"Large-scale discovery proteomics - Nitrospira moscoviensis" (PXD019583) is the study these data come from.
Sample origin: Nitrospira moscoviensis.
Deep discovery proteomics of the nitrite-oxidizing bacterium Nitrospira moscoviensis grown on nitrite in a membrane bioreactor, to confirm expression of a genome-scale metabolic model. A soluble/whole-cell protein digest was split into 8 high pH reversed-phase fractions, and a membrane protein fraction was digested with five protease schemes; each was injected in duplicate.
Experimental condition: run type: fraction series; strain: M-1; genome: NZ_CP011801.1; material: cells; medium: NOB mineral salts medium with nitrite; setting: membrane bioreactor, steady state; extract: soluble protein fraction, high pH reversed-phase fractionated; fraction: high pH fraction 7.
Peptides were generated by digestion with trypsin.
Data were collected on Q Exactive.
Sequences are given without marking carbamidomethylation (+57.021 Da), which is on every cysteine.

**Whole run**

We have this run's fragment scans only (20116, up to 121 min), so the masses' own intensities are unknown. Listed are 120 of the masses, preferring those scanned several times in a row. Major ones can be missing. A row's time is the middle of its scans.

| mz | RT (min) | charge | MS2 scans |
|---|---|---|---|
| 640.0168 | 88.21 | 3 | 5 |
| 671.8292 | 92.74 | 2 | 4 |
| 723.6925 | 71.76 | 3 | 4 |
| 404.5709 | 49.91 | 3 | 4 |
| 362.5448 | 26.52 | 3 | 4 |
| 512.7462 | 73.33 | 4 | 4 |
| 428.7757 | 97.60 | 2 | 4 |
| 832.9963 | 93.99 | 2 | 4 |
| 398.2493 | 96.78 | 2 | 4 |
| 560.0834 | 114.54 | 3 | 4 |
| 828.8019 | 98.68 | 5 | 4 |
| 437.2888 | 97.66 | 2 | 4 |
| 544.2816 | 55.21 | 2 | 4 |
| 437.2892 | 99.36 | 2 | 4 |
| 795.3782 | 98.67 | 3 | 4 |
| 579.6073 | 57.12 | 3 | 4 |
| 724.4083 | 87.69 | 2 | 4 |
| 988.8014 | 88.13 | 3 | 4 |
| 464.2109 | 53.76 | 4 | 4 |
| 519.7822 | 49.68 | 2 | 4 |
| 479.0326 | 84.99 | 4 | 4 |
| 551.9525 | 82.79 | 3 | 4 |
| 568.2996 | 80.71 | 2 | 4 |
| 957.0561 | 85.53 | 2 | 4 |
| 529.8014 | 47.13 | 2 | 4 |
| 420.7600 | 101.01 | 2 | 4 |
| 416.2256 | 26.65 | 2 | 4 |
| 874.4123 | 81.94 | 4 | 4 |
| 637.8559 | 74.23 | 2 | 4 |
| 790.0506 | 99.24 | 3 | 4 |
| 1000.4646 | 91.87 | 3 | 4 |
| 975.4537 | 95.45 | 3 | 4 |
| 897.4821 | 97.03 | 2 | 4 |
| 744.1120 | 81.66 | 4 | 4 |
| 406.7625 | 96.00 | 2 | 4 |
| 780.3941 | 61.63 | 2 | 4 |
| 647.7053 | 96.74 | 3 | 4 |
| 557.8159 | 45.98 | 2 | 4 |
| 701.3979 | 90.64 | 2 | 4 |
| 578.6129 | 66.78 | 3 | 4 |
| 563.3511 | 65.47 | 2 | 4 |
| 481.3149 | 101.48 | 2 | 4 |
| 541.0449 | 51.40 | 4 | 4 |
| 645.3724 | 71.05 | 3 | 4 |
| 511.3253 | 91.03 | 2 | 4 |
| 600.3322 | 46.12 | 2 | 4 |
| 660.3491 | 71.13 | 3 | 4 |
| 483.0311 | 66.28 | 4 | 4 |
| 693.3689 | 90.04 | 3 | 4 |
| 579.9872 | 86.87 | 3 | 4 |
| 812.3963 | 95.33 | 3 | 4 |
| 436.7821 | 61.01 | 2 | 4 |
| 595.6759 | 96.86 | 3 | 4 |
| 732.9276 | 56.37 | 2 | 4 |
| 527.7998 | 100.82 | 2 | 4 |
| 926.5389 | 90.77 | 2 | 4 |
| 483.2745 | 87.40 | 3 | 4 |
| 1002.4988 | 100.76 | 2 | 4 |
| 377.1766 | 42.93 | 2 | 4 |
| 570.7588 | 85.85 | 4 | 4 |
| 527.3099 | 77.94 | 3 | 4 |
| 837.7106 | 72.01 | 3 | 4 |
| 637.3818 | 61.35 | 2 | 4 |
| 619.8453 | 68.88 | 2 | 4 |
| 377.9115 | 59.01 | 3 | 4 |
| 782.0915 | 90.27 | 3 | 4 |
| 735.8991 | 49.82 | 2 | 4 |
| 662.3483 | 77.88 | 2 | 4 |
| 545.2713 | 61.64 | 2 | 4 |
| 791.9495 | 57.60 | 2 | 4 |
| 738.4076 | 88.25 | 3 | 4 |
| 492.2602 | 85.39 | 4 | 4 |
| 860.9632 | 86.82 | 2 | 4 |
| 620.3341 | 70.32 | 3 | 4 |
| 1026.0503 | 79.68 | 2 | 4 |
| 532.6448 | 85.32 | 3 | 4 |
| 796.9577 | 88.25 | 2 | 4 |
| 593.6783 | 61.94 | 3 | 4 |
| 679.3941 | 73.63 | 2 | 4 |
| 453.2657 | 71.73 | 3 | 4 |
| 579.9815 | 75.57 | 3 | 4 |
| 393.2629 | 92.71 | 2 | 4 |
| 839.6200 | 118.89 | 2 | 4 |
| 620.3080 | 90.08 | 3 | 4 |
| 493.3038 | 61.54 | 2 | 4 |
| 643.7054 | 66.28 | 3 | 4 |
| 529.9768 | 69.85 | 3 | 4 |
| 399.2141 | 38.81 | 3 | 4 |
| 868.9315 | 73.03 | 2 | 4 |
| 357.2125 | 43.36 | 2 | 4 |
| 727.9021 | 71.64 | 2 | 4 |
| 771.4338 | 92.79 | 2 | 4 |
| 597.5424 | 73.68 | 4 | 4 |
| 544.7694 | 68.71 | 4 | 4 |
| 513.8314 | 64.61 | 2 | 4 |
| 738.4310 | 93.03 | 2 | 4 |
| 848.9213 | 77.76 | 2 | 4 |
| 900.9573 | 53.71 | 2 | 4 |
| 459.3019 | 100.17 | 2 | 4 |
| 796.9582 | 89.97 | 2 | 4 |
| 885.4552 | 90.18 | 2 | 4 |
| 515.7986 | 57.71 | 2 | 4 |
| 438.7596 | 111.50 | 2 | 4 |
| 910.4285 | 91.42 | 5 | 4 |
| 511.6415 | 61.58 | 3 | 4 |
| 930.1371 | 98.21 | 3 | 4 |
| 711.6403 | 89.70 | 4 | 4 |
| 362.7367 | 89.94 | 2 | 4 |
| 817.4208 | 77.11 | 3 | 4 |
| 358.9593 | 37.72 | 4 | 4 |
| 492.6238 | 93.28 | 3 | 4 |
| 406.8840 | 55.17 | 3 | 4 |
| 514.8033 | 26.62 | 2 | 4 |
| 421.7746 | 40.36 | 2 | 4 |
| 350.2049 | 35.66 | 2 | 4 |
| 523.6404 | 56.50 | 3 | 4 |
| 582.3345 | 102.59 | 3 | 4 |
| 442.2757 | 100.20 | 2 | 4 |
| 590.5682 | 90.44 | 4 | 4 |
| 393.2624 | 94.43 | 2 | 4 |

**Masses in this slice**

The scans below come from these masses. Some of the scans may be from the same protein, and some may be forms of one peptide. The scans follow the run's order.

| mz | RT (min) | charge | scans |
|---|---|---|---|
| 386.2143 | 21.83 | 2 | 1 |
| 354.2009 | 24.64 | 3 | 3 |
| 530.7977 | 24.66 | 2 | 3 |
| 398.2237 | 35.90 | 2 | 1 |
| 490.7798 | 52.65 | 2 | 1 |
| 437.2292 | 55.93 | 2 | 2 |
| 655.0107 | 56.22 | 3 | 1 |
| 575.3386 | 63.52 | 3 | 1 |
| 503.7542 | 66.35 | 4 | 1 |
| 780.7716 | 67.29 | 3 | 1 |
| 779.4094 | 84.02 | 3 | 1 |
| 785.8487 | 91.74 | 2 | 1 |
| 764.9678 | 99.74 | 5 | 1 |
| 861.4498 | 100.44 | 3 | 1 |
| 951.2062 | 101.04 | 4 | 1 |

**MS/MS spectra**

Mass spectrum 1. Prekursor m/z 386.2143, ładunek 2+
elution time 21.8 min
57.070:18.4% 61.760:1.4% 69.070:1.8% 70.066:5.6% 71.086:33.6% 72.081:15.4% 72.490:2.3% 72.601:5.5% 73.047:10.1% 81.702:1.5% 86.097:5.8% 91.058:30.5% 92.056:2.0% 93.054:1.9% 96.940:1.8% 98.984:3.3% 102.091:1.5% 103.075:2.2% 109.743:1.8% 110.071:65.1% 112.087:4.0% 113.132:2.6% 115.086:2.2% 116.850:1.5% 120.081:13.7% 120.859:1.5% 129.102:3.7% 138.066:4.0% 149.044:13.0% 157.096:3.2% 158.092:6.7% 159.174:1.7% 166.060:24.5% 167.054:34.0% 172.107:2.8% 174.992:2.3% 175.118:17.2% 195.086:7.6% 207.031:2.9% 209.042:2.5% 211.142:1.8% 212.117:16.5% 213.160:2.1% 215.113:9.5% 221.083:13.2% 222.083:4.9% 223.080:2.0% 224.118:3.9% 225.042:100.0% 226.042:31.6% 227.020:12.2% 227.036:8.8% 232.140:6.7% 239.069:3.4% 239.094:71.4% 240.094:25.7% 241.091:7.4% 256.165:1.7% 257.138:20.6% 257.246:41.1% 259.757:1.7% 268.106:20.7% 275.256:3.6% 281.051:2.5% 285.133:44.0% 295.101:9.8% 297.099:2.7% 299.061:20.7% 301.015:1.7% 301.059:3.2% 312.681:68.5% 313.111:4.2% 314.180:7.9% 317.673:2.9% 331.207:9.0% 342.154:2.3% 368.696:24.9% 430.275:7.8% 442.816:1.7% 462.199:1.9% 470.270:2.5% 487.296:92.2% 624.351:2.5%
What it could be: {"FHGVVGR": "99%"}
From: Protein TolQ (tolQ, A0A0K2GHI7)
Peak assignments:
175.118: y1
232.140: y2
331.207: y3
430.275: y4
487.296: y5
624.351: y6
312.681: y6++
285.133: b2
342.154: b3
158.092: y1-NH3
215.113: y2-NH3
314.180: y3-NH3
470.270: y5-NH3
257.138: a2
256.165: internal GVV
72.081: Imm-V
110.071: Imm-H
112.087: Imm-R-NH3
120.081: Imm-F

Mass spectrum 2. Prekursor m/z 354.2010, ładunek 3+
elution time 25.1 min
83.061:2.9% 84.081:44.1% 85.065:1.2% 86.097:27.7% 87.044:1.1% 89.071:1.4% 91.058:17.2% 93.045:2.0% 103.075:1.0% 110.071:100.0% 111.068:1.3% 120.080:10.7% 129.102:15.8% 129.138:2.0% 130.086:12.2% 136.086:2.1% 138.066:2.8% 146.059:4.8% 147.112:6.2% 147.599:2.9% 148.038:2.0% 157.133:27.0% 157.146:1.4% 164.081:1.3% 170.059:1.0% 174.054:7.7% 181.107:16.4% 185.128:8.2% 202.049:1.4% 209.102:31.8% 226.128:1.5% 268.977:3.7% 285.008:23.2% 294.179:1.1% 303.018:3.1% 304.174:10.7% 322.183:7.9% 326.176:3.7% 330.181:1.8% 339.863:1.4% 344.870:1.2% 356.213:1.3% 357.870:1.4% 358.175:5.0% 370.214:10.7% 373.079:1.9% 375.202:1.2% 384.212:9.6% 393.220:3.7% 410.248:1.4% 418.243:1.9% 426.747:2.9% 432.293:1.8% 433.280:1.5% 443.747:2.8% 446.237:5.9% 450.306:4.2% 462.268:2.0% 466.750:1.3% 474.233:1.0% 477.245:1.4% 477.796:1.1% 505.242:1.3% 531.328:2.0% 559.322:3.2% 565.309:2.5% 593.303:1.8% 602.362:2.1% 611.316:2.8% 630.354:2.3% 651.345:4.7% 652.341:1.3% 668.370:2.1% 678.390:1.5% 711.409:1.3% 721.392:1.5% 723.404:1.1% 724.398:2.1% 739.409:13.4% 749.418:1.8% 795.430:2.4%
What it could be: no reliable match

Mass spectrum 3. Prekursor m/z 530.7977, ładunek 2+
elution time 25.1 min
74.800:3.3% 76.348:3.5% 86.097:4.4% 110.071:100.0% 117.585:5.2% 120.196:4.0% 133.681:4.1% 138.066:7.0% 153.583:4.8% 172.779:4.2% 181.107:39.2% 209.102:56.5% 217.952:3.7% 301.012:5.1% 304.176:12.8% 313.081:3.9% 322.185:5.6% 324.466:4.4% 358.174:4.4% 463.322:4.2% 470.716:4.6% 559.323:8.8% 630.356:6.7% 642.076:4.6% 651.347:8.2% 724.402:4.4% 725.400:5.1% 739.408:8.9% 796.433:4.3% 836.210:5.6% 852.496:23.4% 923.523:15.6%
What it could be: {"DPLRAVSFR": "60%", "something unlisted": "40%"}
From: Uncharacterized protein (NITMOv2_2508, A0A0K2GDA0), if the peptide is right
Peak assignments:
322.185: y2
739.408: b7
304.176: y2-H2O
86.097: Imm-L/I

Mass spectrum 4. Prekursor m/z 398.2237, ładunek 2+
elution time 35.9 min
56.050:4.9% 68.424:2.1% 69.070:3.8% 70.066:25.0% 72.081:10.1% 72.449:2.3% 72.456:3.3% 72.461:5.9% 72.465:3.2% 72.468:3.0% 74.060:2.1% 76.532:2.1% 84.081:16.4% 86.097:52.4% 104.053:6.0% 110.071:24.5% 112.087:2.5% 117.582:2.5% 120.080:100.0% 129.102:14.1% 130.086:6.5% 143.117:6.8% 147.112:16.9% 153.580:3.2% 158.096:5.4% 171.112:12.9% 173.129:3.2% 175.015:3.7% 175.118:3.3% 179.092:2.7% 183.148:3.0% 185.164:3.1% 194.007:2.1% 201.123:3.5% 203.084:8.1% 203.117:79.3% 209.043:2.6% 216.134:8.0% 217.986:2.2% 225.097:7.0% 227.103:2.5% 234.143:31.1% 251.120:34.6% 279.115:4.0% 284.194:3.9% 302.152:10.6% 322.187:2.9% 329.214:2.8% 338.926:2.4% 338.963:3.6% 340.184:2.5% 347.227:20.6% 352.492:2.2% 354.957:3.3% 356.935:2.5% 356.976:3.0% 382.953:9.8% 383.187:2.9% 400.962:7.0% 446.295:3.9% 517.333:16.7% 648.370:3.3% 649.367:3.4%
What it could be: {"FMAVLSK": "99%"}
From: Protein TolQ (tolQ, A0A0K2GHI7)
Peak assignments:
147.112: y1
234.143: y2
347.227: y3
446.295: y4
517.333: y5
648.370: y6
279.115: b2
129.102: y1-H2O
130.086: y1-NH3
216.134: y2-H2O
329.214: y3-H2O
251.120: a2
143.117: internal AV-CO
171.112: internal AV
173.129: internal LS-CO
201.123: internal LS
203.084: internal MA
284.194: internal AVL
302.152: internal MAV
72.081: Imm-V
84.081: Imm-K-NH3
86.097: Imm-L/I
104.053: Imm-M
120.080: Imm-F

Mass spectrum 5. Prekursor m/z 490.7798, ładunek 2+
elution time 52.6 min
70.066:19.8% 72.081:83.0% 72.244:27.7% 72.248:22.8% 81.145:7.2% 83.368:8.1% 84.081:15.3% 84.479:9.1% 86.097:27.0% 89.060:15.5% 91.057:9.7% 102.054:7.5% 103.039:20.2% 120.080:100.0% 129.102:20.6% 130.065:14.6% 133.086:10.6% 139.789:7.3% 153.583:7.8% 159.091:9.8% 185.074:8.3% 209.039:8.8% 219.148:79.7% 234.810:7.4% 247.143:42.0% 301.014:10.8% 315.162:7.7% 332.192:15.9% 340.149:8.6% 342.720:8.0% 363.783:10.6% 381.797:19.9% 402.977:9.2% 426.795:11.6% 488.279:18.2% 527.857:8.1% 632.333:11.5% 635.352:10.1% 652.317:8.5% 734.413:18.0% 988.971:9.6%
What it could be: {"VFVFGVNAK": "99%"}
From: Uncharacterized protein (NITMOv2_1067, A0A0K2G969)
Peak assignments:
332.192: y3
488.279: y5
635.352: y6
734.413: y7
247.143: b2
129.102: y1-H2O
315.162: y3-NH3
219.148: a2
72.081: Imm-V
84.081: Imm-K-NH3
120.080: Imm-F

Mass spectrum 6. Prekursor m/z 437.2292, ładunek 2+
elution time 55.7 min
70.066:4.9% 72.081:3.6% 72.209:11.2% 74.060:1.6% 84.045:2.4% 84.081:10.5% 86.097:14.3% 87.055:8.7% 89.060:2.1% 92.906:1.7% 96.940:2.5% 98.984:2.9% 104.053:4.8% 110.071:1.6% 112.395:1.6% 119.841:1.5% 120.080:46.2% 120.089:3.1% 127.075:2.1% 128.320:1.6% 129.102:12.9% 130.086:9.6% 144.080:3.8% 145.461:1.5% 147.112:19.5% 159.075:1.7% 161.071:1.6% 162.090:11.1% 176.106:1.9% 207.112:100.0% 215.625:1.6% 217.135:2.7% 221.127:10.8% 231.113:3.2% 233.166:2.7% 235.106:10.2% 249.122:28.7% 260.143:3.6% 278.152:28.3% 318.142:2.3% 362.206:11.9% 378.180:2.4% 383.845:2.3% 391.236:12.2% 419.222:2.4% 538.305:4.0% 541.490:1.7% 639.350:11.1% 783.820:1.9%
What it could be: {"SFTFIMK": "99%"}
From: Large ribosomal subunit protein uL11 (rplK, A0A0K2G9T3)
Peak assignments:
147.112: y1
278.152: y2
391.236: y3
538.305: y4
639.350: y5
235.106: b2
129.102: y1-H2O
130.086: y1-NH3
260.143: y2-H2O
318.142: b3-H2O
207.112: a2
221.127: internal FT-CO
231.113: internal FT-H2O
249.122: internal FT
362.206: internal TFI
74.060: Imm-T
84.081: Imm-K-NH3
86.097: Imm-L/I
104.053: Imm-M
120.080: Imm-F

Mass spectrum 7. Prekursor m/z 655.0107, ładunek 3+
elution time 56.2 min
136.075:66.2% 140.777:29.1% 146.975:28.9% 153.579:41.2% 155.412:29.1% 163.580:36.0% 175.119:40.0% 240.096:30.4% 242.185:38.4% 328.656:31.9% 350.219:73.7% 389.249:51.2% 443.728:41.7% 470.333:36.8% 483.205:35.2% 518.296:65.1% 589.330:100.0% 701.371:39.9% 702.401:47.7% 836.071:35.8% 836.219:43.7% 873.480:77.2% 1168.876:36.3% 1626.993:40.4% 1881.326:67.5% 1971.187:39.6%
What it could be: {"LKTDTAAFNQGNLAETLR": "90%"}
From: Uncharacterized protein (NITMOv2_3174, A0A0K2GF39)
Peak assignments:
175.119: y1
389.249: y3
518.296: y4
589.330: y5
702.401: y6
873.480: y8
242.185: b2
701.371: b7

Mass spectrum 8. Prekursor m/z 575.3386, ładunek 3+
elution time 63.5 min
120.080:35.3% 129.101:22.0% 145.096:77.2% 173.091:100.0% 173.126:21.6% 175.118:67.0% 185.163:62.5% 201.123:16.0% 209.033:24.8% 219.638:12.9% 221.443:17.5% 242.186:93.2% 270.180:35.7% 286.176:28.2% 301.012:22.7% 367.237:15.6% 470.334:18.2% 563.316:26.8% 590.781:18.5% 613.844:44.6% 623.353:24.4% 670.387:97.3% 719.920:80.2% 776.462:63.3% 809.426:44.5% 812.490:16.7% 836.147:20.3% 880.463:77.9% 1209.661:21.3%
What it could be: {"TALVITENIRPVLER": "90%"}
From: Methylaspartate mutase (NITMOv2_3302, A0A0K2GFF6)
Peak assignments:
175.118: y1
563.316: y9++
613.844: y10++
670.387: y11++
719.920: y12++
776.462: y13++
173.091: b2
286.176: b3
1209.661: y10-NH3
367.237: b4-H2O
145.096: a2

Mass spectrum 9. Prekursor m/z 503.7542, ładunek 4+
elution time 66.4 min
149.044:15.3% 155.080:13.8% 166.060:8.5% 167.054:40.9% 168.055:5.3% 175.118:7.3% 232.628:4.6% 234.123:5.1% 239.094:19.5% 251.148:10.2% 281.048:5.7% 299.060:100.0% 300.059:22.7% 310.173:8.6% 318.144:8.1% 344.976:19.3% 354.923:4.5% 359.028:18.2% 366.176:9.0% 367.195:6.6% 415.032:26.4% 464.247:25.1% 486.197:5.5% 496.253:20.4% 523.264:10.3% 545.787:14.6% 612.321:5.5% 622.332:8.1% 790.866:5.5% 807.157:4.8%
What it could be: {"IHDVFLEHVMQQAPGYK": "99%"}
From: Methylaspartate mutase (NITMOv2_3302, A0A0K2GFF6)
Peak assignments:
310.173: y2
367.195: y3
464.247: y4
232.628: y4++
251.148: b2
366.176: b3
612.321: b5
496.253: b8++
545.787: b9++
318.144: internal PGY

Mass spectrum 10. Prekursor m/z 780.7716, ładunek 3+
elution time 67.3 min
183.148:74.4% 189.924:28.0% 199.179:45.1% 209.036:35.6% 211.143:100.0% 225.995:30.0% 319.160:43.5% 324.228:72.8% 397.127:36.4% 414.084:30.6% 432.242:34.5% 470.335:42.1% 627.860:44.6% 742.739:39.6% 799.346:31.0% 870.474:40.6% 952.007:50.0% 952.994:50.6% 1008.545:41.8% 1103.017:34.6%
What it could be: {"LPLIYAGNKDARPQIASVLGDK with an M+1 precursor": "90%"}
From: Methylaspartate mutase (NITMOv2_3302, A0A0K2GFF6)
Peak assignments:
319.160: y3
432.242: y4
627.860: y12++
870.474: y17++
952.007: y18++
1008.545: y19++
742.739: y21+++
211.143: b2
324.228: b3
183.148: a2

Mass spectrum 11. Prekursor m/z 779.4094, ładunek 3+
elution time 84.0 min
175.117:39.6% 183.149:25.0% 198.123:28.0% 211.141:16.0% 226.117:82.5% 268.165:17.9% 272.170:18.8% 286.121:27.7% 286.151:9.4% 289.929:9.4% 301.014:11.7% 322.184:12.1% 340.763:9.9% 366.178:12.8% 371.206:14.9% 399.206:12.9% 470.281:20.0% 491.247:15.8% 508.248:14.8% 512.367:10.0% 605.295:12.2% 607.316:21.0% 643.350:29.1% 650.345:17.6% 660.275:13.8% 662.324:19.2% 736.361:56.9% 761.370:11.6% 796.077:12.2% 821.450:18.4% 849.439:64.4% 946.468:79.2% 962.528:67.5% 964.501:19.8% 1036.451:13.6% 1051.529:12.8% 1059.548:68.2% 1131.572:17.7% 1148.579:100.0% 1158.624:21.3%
What it could be: {"LGAEHVEILPQPSSVQWAFAR with an M+1 precursor": "99%"}
From: Precorrin-6Y C(5,15)-methyltransferase (Decarboxylating) (cobL, A0A0K2GAP8)
Peak assignments:
175.117: y1
650.345: y5
964.501: y8
1051.529: y9
1148.579: y10
508.248: b5
607.316: b6
736.361: b7
849.439: b8
962.528: b9
761.370: y6-NH3
821.450: a8
183.149: internal LP-CO
198.123: internal PQ-CO
211.141: internal LP
226.117: internal PQ
366.178: internal EHV

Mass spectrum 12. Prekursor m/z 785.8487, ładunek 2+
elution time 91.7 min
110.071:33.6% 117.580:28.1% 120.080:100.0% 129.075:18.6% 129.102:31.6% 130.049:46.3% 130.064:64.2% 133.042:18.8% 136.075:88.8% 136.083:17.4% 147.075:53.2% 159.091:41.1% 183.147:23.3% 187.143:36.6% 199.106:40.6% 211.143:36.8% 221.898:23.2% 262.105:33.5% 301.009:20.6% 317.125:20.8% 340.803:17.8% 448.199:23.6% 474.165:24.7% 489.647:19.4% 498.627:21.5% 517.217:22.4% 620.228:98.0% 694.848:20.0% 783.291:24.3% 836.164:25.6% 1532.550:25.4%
What it could be: {"WFNAVGLYPTCDQ": "90%"}
From: Methylaspartate mutase (NITMOv2_3302, A0A0K2GFF6)
Peak assignments:
147.075: y1
262.105: y2
620.228: y5
783.291: y6
448.199: b3
130.049: y1-NH3
199.106: internal PT
474.165: internal PTCD
120.080: Imm-F
133.042: Imm-C(cam)
136.075: Imm-Y
159.091: Imm-W

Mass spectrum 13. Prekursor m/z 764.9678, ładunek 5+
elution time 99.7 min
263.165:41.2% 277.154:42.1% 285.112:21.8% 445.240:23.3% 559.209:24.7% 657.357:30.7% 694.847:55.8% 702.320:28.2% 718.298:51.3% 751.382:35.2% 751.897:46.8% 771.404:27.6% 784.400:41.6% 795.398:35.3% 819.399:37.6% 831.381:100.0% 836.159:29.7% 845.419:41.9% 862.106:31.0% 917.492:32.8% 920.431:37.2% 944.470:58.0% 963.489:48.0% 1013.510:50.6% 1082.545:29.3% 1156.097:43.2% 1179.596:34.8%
What it could be: {"SMRPDMILM(ox)SGGTDGGAVTHVVEMAEYVAAAEPRPR with an M+3 precursor": "55%", "something unlisted": "45%"}
From: Methylaspartate mutase (NITMOv2_3302, A0A0K2GFF6), if the peptide is right
Peak assignments:
263.165: y4++
795.398: y14++
1013.510: y18++
718.298: b6
831.381: b7
944.470: b8

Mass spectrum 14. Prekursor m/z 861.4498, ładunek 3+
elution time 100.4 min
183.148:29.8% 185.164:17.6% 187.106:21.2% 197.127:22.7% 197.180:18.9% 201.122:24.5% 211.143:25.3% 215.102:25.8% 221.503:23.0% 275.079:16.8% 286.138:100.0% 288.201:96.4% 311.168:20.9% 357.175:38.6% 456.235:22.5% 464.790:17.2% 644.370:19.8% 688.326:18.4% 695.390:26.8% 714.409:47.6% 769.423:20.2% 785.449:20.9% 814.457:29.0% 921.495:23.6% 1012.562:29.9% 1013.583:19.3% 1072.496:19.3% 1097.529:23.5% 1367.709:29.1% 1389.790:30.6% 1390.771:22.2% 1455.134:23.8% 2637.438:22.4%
What it could be: {"VADVAVADGGFVLSHMNLAPTLDLR with an M+1 precursor": "90%"}
From: Uncharacterized protein (NITMOv2_2508, A0A0K2GDA0)
Peak assignments:
288.201: y2
714.409: y6
785.449: y7
1012.562: y9
1367.709: y12
286.138: b3
357.175: internal ADVA

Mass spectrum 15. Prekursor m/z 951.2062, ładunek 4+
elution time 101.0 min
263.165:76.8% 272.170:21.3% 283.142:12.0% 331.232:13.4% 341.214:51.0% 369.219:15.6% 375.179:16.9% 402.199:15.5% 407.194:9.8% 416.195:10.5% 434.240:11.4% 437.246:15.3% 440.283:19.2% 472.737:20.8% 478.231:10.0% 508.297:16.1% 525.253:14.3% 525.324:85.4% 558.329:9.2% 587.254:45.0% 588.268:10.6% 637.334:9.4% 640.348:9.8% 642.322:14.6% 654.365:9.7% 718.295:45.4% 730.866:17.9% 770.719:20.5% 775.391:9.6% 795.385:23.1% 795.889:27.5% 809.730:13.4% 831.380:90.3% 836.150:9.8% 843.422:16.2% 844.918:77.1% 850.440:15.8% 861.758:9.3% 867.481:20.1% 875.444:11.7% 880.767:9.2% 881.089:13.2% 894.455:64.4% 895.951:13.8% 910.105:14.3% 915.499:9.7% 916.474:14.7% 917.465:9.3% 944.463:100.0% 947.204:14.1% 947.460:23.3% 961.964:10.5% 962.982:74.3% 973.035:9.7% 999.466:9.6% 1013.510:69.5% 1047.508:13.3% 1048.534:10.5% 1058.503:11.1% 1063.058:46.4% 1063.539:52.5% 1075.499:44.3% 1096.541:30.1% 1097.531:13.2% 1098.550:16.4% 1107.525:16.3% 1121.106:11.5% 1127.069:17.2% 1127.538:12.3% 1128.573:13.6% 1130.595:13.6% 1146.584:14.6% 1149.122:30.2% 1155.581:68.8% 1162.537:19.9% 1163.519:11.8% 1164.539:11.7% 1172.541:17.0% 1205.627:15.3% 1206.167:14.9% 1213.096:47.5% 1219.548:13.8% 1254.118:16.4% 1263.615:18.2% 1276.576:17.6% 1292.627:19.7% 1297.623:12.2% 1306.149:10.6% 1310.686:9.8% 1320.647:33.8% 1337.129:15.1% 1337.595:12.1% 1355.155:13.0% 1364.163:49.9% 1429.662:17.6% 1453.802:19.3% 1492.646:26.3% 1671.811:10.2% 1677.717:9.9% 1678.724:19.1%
What it could be: {"SMRPDMILMSGGTDGGAVTHVVEMAEYVAAAEPRPR": "99%"}
From: Methylaspartate mutase (NITMOv2_3302, A0A0K2GFF6)
Peak assignments:
272.170: y2
525.324: y4
263.165: y4++
654.365: y5
867.481: y8
434.240: y8++
730.866: y13++
795.385: y14++
844.918: y15++
894.455: y16++
962.982: y17++
642.322: y17+++
1013.510: y18++
1063.058: y19++
1098.550: y20++
1127.069: y21++
1155.581: y22++
770.719: y22+++
1213.096: y23++
1263.615: y24++
861.758: y25+++
1320.647: y26++
880.767: y26+++
1364.163: y27++
1429.662: y28++
375.179: b3
587.254: b5
718.295: b6
831.380: b7
416.195: b7++
944.463: b8
472.737: b8++
1075.499: b9
1162.537: b10
1219.548: b11
1276.576: b12
1492.646: b14
1677.717: b17
508.297: y4-NH3
637.334: y5-NH3
850.440: y8-NH3
1671.811: y15-NH3
1146.584: y22-H2O++
1355.155: y27-H2O++
407.194: b7-H2O++
916.474: a8
1047.508: a9
437.246: internal VTHV
795.889: y14++ iso1
1678.724: b17 iso1

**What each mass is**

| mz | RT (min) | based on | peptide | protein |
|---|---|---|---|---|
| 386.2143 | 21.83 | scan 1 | FHGVVGR | tolQ |
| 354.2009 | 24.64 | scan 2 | unlabelled | - |
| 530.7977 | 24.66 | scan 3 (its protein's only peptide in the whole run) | DPLRAVSFR (uncertain) | Uncharacterized protein (A0A0K2GDA0), if the peptide is right (rests on one peptide) |
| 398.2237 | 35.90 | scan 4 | FMAVLSK | tolQ |
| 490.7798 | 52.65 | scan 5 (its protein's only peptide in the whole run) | VFVFGVNAK | Uncharacterized protein (A0A0K2G969) (rests on one peptide) |
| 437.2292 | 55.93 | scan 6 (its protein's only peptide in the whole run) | SFTFIMK | rplK (rests on one peptide) |
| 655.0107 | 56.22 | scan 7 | LKTDTAAFNQGNLAETLR | Uncharacterized protein (A0A0K2GF39) |
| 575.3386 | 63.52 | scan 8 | TALVITENIRPVLER | Methylaspartate mutase (A0A0K2GFF6) |
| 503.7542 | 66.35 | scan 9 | IHDVFLEHVMQQAPGYK | Methylaspartate mutase (A0A0K2GFF6) |
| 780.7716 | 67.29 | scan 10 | LPLIYAGNKDARPQIASVLGDK with an M+1 precursor | Methylaspartate mutase (A0A0K2GFF6) |
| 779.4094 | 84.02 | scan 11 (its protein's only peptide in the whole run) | LGAEHVEILPQPSSVQWAFAR with an M+1 precursor | cobL (rests on one peptide) |
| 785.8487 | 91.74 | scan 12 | WFNAVGLYPTCDQ | Methylaspartate mutase (A0A0K2GFF6) |
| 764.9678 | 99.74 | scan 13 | SMRPDMILM(ox)SGGTDGGAVTHVVEMAEYVAAAEPRPR with an M+3 precursor (uncertain) | Methylaspartate mutase (A0A0K2GFF6), if the peptide is right |
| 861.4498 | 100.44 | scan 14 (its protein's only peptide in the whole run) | VADVAVADGGFVLSHMNLAPTLDLR with an M+1 precursor | Uncharacterized protein (A0A0K2GDA0) (rests on one peptide) |
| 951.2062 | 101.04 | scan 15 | SMRPDMILMSGGTDGGAVTHVVEMAEYVAAAEPRPR | Methylaspartate mutase (A0A0K2GFF6) |

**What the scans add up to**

- Scans 1 and 4: 2 peptides of Protein TolQ (tolQ, A0A0K2GHI7). These scans cover residues 52-58 and 81-87 of its 231 residues.
- Scans 8, 9, 10, 12 and 15: 5 peptides of Methylaspartate mutase (NITMOv2_3302, A0A0K2GFF6). These scans cover residues 160-195, 202-238, 248-264 and 603-615 of its 615 residues. Scan 13 may belong here too.